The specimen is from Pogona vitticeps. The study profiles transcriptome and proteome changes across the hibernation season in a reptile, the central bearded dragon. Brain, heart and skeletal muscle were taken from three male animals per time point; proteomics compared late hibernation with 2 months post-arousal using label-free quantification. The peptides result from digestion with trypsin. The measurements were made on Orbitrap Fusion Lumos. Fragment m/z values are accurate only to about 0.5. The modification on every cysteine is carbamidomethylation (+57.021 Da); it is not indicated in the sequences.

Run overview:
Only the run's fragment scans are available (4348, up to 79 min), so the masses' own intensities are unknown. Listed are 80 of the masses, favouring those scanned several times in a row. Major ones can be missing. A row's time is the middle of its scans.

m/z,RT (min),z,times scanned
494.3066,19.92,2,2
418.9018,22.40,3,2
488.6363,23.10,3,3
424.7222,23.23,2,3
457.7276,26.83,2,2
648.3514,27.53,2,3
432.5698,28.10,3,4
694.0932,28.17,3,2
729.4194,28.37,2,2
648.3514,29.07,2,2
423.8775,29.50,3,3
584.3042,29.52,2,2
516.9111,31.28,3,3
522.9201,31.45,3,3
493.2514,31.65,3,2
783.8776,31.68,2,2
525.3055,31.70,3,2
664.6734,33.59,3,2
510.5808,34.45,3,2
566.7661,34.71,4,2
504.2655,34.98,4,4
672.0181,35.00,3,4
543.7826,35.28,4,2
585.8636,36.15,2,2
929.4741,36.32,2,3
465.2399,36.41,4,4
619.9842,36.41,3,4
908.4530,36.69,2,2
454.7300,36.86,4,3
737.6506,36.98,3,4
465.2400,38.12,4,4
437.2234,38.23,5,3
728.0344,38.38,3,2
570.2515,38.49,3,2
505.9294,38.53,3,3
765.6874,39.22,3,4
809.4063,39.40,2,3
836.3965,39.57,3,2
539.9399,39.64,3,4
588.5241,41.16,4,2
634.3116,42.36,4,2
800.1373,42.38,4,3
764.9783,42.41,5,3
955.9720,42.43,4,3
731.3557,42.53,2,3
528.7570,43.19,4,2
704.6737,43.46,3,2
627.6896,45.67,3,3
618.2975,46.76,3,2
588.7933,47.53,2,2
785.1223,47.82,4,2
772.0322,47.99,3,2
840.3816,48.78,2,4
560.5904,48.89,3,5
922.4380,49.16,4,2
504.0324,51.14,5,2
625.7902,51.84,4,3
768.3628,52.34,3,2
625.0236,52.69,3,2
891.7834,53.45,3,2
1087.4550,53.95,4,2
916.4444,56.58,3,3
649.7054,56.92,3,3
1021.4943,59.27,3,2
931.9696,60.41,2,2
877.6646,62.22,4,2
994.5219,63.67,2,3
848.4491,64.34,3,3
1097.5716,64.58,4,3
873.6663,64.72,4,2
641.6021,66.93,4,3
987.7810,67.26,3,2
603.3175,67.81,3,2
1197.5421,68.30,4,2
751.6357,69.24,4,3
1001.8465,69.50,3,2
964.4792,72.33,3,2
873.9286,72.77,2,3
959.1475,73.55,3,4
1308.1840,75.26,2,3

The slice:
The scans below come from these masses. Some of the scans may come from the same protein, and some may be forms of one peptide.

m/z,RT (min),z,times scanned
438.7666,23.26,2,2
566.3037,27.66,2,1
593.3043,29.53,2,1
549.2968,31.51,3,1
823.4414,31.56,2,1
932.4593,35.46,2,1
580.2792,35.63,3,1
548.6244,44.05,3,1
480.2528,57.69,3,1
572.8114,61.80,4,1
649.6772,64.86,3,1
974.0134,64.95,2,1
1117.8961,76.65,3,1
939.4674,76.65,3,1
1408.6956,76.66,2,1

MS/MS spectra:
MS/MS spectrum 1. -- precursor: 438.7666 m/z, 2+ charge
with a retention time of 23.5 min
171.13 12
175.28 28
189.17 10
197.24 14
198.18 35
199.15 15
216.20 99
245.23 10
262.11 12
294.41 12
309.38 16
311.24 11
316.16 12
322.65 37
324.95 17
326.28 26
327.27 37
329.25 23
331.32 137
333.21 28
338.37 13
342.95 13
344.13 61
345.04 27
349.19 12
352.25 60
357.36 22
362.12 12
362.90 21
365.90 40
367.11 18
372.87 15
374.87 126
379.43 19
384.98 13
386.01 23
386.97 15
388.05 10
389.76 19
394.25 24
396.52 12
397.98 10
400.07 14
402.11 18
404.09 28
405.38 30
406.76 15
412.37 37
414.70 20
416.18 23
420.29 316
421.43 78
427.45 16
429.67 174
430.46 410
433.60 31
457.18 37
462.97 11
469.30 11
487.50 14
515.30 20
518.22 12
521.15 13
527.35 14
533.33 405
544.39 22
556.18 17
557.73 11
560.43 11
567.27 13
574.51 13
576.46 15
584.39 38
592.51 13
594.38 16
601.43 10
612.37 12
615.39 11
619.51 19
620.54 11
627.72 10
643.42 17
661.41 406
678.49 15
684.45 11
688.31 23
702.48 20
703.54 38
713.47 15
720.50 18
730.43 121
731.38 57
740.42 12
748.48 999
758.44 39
What each peak is:
175.28	y1
333.21	y3
420.29	y4
533.33	y5
661.41	y6
331.32	y6^2+
748.48	y7
374.87	y7^2+
216.20	b2
544.39	b5
730.43	y7-H2O
198.18	b2-H2O
326.28	b3-H2O
327.27	b3-NH3
429.67	precursor-H2O^2+
421.43	y4 isotope
Top hit: KSKISASR, almost certain
Protein: Troponin I, cardiac muscle (TNNI3, A0ABM5EI20)

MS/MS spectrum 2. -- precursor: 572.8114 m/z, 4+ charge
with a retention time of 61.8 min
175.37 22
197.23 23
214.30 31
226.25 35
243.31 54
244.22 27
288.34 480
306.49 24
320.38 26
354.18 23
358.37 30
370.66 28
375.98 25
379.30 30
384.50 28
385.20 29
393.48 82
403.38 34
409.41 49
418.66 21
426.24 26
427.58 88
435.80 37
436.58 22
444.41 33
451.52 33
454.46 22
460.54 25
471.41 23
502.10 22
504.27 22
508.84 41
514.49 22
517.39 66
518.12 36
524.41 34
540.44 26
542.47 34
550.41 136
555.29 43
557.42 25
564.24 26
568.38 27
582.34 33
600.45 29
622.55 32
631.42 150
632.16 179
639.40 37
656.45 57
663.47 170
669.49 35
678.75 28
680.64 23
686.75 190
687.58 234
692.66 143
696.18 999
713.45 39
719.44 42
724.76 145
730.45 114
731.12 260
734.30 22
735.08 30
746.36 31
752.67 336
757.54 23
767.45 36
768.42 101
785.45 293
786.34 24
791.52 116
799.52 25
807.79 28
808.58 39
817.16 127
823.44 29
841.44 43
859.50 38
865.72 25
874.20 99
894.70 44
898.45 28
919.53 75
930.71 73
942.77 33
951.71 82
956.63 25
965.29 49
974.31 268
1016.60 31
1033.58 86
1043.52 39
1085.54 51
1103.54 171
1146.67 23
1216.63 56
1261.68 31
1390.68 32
What each peak is:
288.34	y2
403.38	y3
550.41	y4
663.47	y5
791.52	y6
919.53	y7
1033.58	y8
1146.67	y9
1261.68	y10
631.42	y10^2+
1390.68	y11
696.18	y11^2+
752.67	y12^2+
817.16	y13^2+
874.20	y14^2+
930.71	y15^2+
974.31	y16^2+
692.66	y17^3+
730.45	y18^3+
542.47	b5
656.45	b6
785.45	b7
393.48	b7^2+
898.45	b8
1016.60	y8-NH3
639.40	b6-NH3
767.45	b7-H2O
768.42	b7-NH3
724.76	y18-H2O^3+ or y18-NH3^3+
786.34	b7 isotope
Top hit: VNKSINEIEDLNQKIFDLR, almost certain
Protein: Troponin I, cardiac muscle (TNNI3, A0ABM5EI20)

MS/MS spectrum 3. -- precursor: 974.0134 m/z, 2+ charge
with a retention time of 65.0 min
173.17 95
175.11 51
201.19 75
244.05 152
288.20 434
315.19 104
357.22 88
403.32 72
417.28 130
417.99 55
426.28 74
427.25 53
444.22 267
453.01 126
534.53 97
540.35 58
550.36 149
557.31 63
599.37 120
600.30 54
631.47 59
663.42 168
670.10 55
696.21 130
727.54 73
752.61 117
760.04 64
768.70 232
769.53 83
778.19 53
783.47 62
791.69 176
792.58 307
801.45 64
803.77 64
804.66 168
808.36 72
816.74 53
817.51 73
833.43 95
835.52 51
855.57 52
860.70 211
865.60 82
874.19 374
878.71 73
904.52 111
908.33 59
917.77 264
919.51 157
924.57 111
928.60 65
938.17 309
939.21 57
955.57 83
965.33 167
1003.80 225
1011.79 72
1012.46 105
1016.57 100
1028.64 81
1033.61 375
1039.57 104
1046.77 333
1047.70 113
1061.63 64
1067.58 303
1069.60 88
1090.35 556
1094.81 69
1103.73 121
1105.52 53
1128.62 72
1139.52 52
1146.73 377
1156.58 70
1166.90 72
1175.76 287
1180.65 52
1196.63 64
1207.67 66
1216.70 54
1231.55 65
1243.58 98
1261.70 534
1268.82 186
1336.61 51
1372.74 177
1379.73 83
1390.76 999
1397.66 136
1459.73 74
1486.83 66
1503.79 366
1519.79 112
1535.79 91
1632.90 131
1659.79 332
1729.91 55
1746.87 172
Compared with scan 2, this peptide measures about 341.20 Da lighter. Recurring here: scan 2's y8, y9, y10, y10^2+, y11, y11^2+, y12^2+ and y14^2+. Shifted by that mass: scan 2's b5 to 201.19 (b2 here), b6 to 315.19 (b3 here), b7 to 444.22 (b4 here), b8 to 557.31 (b5 here).
What each peak is:
175.11	y1
288.20	y2
403.32	y3
550.36	y4
663.42	y5
919.51	y7
1033.61	y8
1146.73	y9
1261.70	y10
631.47	y10^2+
1390.76	y11
696.21	y11^2+
1503.79	y12
752.61	y12^2+
1632.90	y13
1746.87	y14
874.19	y14^2+
201.19	b2
315.19	b3
444.22	b4
557.31	b5
801.45	b7
1028.64	b9
1156.58	b10
1397.66	b12
1659.79	b14
1016.57	y8-NH3
1372.74	y11-H2O
1486.83	y12-NH3
1729.91	y14-NH3
426.28	b4-H2O
540.35	b5-NH3
783.47	b7-H2O
1139.52	b10-NH3
1379.73	b12-H2O
173.17	a2
965.33	precursor-H2O^2+
Top hit: SINEIEDLNQKIFDLR, almost certain
Protein: Troponin I, cardiac muscle (TNNI3, A0ABM5EI20)

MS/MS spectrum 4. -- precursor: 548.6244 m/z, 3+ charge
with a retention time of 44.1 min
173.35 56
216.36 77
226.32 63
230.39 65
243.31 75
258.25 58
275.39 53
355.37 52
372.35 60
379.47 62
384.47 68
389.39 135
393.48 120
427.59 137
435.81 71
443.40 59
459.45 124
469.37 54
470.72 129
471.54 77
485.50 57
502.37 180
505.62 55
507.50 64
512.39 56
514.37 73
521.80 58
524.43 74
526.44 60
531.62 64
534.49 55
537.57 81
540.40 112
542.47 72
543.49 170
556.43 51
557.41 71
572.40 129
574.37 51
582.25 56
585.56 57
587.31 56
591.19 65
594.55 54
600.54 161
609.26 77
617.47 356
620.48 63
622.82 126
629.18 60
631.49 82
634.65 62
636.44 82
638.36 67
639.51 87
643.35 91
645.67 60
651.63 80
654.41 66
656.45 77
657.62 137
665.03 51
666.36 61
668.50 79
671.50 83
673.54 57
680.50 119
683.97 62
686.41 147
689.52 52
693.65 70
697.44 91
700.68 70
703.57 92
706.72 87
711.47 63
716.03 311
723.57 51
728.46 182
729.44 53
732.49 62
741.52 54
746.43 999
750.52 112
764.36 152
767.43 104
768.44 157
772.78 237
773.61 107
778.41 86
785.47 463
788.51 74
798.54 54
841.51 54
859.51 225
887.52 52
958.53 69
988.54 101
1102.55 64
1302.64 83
Against scan 2, this peptide measures about 644.37 Da lighter. Recurring here: scan 2's b5, b6, b7 and b7^2+. Shifted by that mass: that scan's y8 to 389.39 (y3 here), y9 to 502.37 (y4 here), y10 to 617.47 (y5 here), y11 to 746.43 (y6 here).
What each peak is:
389.39	y3
502.37	y4
617.47	y5
746.43	y6
859.51	y7
988.54	y8
1102.55	y9
1302.64	y11
716.03	y12^2+
772.78	y13^2+
542.47	b5
656.45	b6
785.47	b7
393.48	b7^2+
258.25	y2-NH3
728.46	y6-H2O
841.51	y7-H2O
524.43	b5-H2O
767.43	b7-H2O
768.44	b7-NH3
Top hit: VNKSINEIEDLNQK, almost certain
Protein: Troponin I, cardiac muscle (TNNI3, A0ABM5EI20)

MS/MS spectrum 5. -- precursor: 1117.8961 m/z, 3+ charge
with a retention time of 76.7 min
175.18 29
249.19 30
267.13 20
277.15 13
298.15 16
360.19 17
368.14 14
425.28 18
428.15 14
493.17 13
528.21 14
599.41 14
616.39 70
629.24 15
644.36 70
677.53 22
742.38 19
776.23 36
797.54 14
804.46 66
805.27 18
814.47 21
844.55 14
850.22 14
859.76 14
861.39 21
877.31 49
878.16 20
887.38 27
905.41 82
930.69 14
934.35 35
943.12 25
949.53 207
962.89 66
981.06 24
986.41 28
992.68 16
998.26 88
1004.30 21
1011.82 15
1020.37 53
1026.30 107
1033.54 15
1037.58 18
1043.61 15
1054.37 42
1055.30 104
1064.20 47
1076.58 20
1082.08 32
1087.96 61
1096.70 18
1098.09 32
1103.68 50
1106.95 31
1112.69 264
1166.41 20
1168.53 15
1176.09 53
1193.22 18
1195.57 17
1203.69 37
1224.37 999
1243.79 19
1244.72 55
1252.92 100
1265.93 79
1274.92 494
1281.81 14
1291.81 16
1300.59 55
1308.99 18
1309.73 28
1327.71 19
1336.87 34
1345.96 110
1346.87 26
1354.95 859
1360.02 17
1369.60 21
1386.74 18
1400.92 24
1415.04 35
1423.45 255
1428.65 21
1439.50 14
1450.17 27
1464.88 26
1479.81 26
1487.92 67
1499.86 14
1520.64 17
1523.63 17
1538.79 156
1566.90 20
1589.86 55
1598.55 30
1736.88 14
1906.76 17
What each peak is:
175.18	y1
1112.69	y8
677.53	y10^2+
934.35	y15^2+
962.89	y16^2+
998.26	y17^2+
1224.37	y21^2+
1274.92	y22^2+
1354.95	y23^2+
1423.45	y24^2+
949.53	y24^3+
1487.92	y25^2+
1026.30	y26^3+
644.36	b5
804.46	b6
905.41	b7
1244.72	b10
1428.65	b12
1336.87	y10-NH3
1566.90	y12-NH3
1265.93	y22-H2O^2+
1345.96	y23-H2O^2+
887.38	b7-H2O
249.19	a2
616.39	a5
805.27	b6 isotope
Top hit: YLTEHCTPLELAGLGLTELQELCRELHR, almost certain
Protein: Troponin I, cardiac muscle (TNNI3, A0ABM5EI20)

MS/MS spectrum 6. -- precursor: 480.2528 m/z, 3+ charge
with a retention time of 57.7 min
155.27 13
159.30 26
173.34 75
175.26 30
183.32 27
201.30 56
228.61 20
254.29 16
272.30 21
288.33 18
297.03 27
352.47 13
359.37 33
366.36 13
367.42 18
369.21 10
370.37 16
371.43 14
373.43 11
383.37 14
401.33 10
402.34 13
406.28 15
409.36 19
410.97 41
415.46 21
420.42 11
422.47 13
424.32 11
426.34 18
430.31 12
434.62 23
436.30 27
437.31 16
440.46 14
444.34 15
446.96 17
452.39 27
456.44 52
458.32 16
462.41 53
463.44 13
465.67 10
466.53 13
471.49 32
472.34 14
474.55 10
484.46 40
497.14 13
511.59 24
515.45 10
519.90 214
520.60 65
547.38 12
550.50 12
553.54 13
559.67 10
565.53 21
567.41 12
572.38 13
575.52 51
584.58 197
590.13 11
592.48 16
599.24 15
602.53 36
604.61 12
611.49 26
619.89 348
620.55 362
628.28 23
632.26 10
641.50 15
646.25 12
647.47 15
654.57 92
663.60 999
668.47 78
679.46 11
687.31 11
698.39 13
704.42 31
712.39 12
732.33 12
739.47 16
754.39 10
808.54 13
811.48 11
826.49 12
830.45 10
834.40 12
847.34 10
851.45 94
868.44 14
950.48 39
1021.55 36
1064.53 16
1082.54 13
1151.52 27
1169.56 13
What each peak is:
175.26	y1
436.30	y3
297.03	y4^2+
484.46	y7^2+
519.90	y8^2+
584.58	y9^2+
619.89	y10^2+
663.60	y11^2+
201.30	b2
272.30	b3
704.42	y5-NH3
851.45	y6-NH3
654.57	y11-H2O^2+
183.32	b2-H2O
415.46	b8-H2O^2+
173.34	a2
Top hit: LSAEAVFERFNR, almost certain
Protein: Exopolyphosphatase PRUNE1 isoform X1 (PRUNE1, A0A6J0U664)

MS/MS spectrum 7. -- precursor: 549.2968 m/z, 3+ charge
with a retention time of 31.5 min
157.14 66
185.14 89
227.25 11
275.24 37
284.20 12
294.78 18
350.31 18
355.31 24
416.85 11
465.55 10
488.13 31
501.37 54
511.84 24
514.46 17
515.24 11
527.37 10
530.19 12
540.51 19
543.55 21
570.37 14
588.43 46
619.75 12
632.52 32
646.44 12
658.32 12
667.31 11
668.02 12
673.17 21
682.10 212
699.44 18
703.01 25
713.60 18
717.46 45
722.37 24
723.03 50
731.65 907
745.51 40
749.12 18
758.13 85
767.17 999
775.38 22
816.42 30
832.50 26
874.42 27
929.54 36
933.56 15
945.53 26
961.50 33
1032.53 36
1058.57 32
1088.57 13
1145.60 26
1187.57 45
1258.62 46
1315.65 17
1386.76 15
What each peak is:
275.24	y2
501.37	y4
588.43	y5
717.46	y6
832.50	y7
632.52	y11^2+
682.10	y12^2+
731.65	y13^2+
488.13	y13^3+
767.17	y14^2+
511.84	y14^3+
185.14	b2
284.20	b3
929.54	b9
1058.57	b10
1145.60	b11
722.37	y13-H2O^2+
758.13	y14-H2O^2+
157.14	a2
355.31	a4
543.55	precursor-H2O^3+
Top hit: IAVVRSSTDESPEKK, almost certain
Protein: Exopolyphosphatase PRUNE1 isoform X1 (PRUNE1, A0A6J0U664)

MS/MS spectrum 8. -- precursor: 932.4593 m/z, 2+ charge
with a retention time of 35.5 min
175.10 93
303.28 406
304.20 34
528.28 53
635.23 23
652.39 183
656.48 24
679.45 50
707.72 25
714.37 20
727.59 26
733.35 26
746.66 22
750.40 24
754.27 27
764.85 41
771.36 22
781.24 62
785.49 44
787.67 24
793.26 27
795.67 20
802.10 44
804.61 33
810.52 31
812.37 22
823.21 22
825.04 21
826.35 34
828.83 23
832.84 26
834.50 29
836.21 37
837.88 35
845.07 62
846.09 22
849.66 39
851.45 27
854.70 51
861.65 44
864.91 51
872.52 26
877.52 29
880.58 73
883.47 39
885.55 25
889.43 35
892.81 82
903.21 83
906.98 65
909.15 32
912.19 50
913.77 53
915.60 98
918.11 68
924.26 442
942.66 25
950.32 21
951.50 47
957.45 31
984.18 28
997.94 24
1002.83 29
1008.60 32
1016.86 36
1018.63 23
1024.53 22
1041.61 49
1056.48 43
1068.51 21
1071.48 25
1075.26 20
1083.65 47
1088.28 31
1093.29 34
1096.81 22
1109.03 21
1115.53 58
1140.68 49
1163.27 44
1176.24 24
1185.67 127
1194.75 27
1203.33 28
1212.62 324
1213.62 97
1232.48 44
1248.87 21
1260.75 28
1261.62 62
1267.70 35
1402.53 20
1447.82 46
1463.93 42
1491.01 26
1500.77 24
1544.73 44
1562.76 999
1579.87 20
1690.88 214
What each peak is:
303.28	y2
652.39	y5
880.58	y7
951.50	y8
1185.67	y10
679.45	b6
750.40	b7
1083.65	b10
1212.62	b11
733.35	b7-NH3
1544.73	b14-NH3
175.10	b2 or y1
1213.62	b11 isotope
Top hit: SSANYRAYAVEPHDKR, almost certain
Protein: Troponin I, cardiac muscle (TNNI3, A0ABM5EI20)

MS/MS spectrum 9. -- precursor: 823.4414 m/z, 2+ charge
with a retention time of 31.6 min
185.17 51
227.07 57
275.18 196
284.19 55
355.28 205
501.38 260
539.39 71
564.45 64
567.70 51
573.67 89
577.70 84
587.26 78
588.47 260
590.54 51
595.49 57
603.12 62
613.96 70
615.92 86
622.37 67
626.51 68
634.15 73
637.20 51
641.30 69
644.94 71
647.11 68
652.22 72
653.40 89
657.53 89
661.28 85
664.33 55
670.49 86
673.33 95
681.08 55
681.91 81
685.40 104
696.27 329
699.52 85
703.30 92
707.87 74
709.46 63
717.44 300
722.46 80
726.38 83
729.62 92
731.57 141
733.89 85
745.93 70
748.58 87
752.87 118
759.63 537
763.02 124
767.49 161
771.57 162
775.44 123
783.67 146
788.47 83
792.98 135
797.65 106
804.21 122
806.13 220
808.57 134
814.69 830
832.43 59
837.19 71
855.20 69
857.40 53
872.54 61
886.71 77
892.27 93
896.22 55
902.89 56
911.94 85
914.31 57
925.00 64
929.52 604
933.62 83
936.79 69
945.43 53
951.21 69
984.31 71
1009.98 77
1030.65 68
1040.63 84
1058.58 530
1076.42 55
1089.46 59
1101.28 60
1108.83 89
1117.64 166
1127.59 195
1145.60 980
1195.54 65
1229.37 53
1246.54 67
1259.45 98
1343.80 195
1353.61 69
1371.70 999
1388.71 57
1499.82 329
The same neutral mass as scan 7, at another charge and at about the same time. The peaks in common include scan 7's b11, y2, y4, y5, y6, y7, y12^2+ and y13^2+.
What each peak is:
275.18	y2
501.38	y4
588.47	y5
717.44	y6
832.43	y7
933.62	y8
681.91	y12^2+
731.57	y13^2+
185.17	b2
284.19	b3
539.39	b5
626.51	b6
929.52	b9
1058.58	b10
1145.60	b11
1371.70	b13
1499.82	b14
1089.46	y10-H2O
1246.54	y11-NH3
722.46	y13-H2O^2+
1040.63	b10-H2O
1127.59	b11-H2O
1353.61	b13-H2O
355.28	a4
1030.65	a10
1117.64	a11
814.69	precursor-H2O^2+
Top hit: IAVVRSSTDESPEKK, almost certain
Protein: Exopolyphosphatase PRUNE1 isoform X1 (PRUNE1, A0A6J0U664)

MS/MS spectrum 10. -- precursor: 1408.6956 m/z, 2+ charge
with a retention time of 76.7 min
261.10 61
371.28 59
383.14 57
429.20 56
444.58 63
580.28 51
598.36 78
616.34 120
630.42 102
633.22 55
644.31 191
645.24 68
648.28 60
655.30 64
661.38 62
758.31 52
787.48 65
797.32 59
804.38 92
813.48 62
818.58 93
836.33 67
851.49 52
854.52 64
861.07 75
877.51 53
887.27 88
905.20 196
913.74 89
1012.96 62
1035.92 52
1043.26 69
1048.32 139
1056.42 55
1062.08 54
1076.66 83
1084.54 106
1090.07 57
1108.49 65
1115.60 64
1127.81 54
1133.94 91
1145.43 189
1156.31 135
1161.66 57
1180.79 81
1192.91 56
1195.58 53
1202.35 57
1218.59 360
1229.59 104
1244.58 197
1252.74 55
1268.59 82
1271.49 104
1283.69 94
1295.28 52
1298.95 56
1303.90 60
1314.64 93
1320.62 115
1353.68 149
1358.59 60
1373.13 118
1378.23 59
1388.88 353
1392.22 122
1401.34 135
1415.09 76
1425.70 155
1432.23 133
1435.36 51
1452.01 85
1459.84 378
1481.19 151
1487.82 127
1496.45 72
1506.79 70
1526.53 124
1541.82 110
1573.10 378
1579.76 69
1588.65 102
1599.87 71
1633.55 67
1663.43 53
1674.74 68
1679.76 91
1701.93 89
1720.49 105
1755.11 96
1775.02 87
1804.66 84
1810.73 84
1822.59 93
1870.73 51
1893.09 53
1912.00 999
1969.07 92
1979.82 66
Compared with scan 5, the neutral mass is about 535.29 Da lighter. The peaks in common include scan 5's b5, b6, b7 and b10.
What each peak is:
818.58	y6
1048.32	y8
1161.66	y9
1218.59	y10
1388.88	y12
1459.84	y13
1573.10	y14
1701.93	y15
851.49	y15^2+
1912.00	y17
644.31	b5
804.38	b6
905.20	b7
1115.60	b9
1244.58	b10
1314.64	y11-NH3
887.27	b7-H2O
616.34	a5
877.51	a7
645.24	b5 isotope
Top hit: YLTEHCTPLELAGLGLTELQELCR, almost certain
Protein: Troponin I, cardiac muscle (TNNI3, A0ABM5EI20)

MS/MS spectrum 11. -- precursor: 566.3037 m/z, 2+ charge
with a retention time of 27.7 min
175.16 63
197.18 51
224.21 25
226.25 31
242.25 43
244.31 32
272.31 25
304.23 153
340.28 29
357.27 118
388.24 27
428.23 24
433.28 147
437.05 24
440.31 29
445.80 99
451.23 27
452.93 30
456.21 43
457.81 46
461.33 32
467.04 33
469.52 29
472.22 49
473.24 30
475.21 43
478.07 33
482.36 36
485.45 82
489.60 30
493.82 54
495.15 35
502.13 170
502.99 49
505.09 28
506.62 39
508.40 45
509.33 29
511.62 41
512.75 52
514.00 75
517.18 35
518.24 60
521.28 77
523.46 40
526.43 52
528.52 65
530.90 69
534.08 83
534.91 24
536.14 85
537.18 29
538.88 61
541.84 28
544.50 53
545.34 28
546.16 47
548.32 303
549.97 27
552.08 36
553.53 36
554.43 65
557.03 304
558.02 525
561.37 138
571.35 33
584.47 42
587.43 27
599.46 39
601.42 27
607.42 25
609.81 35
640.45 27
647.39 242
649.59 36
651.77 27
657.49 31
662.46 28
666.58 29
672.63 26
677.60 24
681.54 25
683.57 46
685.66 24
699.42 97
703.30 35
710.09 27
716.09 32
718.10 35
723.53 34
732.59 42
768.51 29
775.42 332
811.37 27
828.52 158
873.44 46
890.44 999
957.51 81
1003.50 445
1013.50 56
What each peak is:
175.16	y1
304.23	y2
433.28	y3
548.32	y4
647.39	y5
775.42	y6
890.44	y7
445.80	y7^2+
1003.50	y8
502.13	y8^2+
242.25	b2
357.27	b3
485.45	b4
584.47	b5
699.42	b6
828.52	b7
957.51	b8
873.44	y7-NH3
224.21	b2-H2O
340.28	b3-NH3
681.54	b6-H2O
557.03	precursor-H2O^2+
Top hit: KIDKVDEER, almost certain
Protein: Troponin I, cardiac muscle (TNNI3, A0ABM5EI20)

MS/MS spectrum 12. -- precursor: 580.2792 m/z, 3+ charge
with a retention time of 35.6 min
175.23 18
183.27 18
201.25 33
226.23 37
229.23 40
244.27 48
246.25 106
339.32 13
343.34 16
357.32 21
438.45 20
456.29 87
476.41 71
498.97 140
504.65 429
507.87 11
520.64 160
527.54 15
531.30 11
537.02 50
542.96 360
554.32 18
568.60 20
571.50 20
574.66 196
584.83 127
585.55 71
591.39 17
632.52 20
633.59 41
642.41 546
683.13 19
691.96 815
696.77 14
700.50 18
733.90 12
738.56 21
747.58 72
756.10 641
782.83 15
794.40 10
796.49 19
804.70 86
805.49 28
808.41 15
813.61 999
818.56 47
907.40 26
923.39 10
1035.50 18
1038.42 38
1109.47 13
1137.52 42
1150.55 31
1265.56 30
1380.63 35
What each peak is:
246.25	y2
476.41	y4
520.64	y8^2+
584.83	y9^2+
642.41	y10^2+
691.96	y11^2+
756.10	y12^2+
504.65	y12^3+
813.61	y13^2+
542.96	y13^3+
1150.55	y9-H2O
1265.56	y10-H2O
633.59	y10-H2O^2+
804.70	y13-H2O^2+
738.56	b12-H2O^2+
201.25	a2
498.97	b12^3+ or y12-NH3^3+
Top hit: IDKVDEERYDTEAR, almost certain
Protein: Troponin I, cardiac muscle (TNNI3, A0ABM5EI20)

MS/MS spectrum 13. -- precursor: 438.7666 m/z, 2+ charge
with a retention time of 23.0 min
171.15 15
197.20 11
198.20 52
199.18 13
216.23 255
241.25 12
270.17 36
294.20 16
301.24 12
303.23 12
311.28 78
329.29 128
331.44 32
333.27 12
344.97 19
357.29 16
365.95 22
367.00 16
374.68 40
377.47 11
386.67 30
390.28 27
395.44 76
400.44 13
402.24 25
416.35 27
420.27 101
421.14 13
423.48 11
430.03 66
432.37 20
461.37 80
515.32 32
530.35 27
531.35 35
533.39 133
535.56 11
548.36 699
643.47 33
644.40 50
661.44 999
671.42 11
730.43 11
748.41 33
What each peak is:
390.28	y3
461.37	y4
548.36	y5
661.44	y6
331.44	y6^2+
395.44	y7^2+
216.23	b2
329.29	b3
416.35	b4
530.35	y5-H2O
531.35	y5-NH3
643.47	y6-H2O
644.40	y6-NH3
198.20	b2-H2O
311.28	b3-H2O
Top hit: SKISASRK, almost certain
Protein: Troponin I, cardiac muscle (TNNI3, A0ABM5EI20)

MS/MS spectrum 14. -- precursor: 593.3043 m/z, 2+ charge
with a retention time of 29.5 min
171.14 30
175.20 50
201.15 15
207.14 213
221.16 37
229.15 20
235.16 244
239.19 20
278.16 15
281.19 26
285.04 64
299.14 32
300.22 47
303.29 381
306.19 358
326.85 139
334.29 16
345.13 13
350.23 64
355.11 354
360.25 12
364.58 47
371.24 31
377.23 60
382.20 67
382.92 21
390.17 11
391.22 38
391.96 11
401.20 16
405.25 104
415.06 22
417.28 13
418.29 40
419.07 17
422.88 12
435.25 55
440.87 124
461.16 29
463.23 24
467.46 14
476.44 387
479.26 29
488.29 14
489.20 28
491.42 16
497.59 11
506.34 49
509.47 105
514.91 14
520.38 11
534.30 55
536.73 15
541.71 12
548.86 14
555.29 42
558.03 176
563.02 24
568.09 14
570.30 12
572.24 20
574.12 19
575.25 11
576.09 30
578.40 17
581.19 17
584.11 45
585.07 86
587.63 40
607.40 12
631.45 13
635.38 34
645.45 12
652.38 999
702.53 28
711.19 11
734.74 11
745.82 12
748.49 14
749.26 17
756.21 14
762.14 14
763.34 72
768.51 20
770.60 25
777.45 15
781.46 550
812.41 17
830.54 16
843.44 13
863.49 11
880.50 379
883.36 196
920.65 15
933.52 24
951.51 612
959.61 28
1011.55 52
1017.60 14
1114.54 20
Against scan 8, this peptide measures about 678.31 Da lighter. The peaks in common include that scan's y2, y5, y7 and y8. Shifted by that mass: scan 8's b10 to 405.25 (b4 here), b11 to 534.30 (b5 here).
What each peak is:
175.20	y1
303.29	y2
418.29	y3
555.29	y4
652.38	y5
326.85	y5^2+
781.46	y6
391.22	y6^2+
880.50	y7
440.87	y7^2+
951.51	y8
476.44	y8^2+
558.03	y9^2+
235.16	b2
306.19	b3
405.25	b4
534.30	b5
768.51	b7
883.36	b8
1011.55	b9
635.38	y5-NH3
763.34	y6-H2O
933.52	y8-H2O
207.14	a2
377.23	a4
585.07	precursor-NH3^2+
Top hit: AYAVEPHDKR, almost certain
Protein: Troponin I, cardiac muscle (TNNI3, A0ABM5EI20)

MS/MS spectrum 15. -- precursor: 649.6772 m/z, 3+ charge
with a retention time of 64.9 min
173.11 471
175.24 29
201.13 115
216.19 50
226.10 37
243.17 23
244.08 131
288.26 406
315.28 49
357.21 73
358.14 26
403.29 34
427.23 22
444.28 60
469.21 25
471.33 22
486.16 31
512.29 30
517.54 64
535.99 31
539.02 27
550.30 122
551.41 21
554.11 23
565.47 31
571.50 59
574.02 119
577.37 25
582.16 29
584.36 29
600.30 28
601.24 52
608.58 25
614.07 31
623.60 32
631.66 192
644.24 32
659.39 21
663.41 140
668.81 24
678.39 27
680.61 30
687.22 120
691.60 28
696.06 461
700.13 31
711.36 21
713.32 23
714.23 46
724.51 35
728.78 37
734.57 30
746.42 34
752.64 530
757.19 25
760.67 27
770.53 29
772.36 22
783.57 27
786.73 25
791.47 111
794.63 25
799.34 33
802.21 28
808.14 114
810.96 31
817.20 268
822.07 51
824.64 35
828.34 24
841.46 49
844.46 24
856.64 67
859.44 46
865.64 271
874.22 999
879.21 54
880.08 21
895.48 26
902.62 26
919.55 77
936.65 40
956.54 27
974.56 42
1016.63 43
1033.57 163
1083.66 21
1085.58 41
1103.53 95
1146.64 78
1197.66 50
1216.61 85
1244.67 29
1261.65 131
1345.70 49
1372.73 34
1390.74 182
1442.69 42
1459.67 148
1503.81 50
Same neutral mass as scan 3, at another charge and at about the same time. The peaks in common include that scan's y9, y10, y10^2+, y11, y11^2+, y12, y12^2+ and y14^2+.
What each peak is:
175.24	y1
288.26	y2
403.29	y3
550.30	y4
663.41	y5
791.47	y6
919.55	y7
1033.57	y8
1146.64	y9
574.02	y9^2+
1261.65	y10
631.66	y10^2+
1390.74	y11
696.06	y11^2+
1503.81	y12
752.64	y12^2+
817.20	y13^2+
874.22	y14^2+
201.13	b2
315.28	b3
444.28	b4
1372.73	y11-H2O
808.14	y13-H2O^2+
427.23	b4-NH3
173.11	a2
687.22	y11-H2O^2+ or y11-NH3^2+
551.41	y4 isotope
Top hit: SINEIEDLNQKIFDLR, almost certain
Protein: Troponin I, cardiac muscle (TNNI3, A0ABM5EI20)

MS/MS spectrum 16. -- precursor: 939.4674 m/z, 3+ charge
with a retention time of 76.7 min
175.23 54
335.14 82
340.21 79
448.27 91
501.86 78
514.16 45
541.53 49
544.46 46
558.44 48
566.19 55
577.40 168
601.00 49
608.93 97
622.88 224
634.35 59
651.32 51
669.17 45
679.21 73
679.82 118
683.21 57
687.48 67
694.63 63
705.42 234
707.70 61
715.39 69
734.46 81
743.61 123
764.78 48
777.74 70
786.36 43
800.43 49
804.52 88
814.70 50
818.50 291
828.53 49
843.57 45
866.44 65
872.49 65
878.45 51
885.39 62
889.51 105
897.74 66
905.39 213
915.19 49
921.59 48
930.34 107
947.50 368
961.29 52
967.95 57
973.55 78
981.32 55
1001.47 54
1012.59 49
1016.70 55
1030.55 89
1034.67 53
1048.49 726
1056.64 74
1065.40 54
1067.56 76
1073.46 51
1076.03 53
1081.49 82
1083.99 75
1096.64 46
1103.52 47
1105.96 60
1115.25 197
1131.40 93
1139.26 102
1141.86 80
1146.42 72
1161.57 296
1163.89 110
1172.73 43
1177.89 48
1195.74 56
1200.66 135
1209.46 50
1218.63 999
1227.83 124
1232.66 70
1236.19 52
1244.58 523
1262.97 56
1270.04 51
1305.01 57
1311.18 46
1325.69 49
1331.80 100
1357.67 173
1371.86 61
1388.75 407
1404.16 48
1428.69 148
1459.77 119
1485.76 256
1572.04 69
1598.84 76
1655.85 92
Same neutral mass as scan 10, at another charge and at about the same time. Recurring here: that scan's b7, b10, y6, y8, y9, y10, y12 and y13.
What each peak is:
175.23	y1
335.14	y2
448.27	y3
577.40	y4
705.42	y5
818.50	y6
947.50	y7
1048.49	y8
1161.57	y9
1218.63	y10
1331.80	y11
1388.75	y12
1459.77	y13
905.39	b7
501.86	b8^2+
1244.58	b10
622.88	b10^2+
1357.67	b11
679.82	b11^2+
1428.69	b12
1485.76	b13
743.61	b13^2+
1598.84	b14
1655.85	b15
828.53	b15^2+
1056.64	b19^2+
1030.55	y8-H2O
1200.66	y10-H2O
786.36	b6-H2O
734.46	b13-H2O^2+
Top hit: YLTEHCTPLELAGLGLTELQELCR, almost certain
Protein: Troponin I, cardiac muscle (TNNI3, A0ABM5EI20)

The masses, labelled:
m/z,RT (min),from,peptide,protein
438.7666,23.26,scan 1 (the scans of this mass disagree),KSKISASR,TNNI3
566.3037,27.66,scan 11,KIDKVDEER,TNNI3
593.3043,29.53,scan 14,AYAVEPHDKR,TNNI3
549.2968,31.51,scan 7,IAVVRSSTDESPEKK,PRUNE1
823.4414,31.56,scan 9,IAVVRSSTDESPEKK,PRUNE1
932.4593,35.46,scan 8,SSANYRAYAVEPHDKR,TNNI3
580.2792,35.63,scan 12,IDKVDEERYDTEAR,TNNI3
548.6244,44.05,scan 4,VNKSINEIEDLNQK,TNNI3
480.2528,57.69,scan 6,LSAEAVFERFNR,PRUNE1
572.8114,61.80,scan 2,VNKSINEIEDLNQKIFDLR,TNNI3
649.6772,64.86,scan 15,SINEIEDLNQKIFDLR,TNNI3
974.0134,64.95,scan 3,SINEIEDLNQKIFDLR,TNNI3
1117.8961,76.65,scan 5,YLTEHCTPLELAGLGLTELQELCRELHR,TNNI3
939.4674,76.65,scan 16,YLTEHCTPLELAGLGLTELQELCR,TNNI3
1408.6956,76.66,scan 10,YLTEHCTPLELAGLGLTELQELCR,TNNI3

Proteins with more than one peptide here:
- Scans 1, 2, 3, 4, 5, 8, 10, 11, 12, 13, 14, 15 and 16: 11 peptides of Troponin I, cardiac muscle (TNNI3, A0ABM5EI20). These scans cover residues 56-80 and 109-170 of its 250 residues.
- Scans 6, 7 and 9: 2 peptides of Exopolyphosphatase PRUNE1 isoform X1 (PRUNE1, A0A6J0U664). These scans cover residues 483-509 of its 509 residues.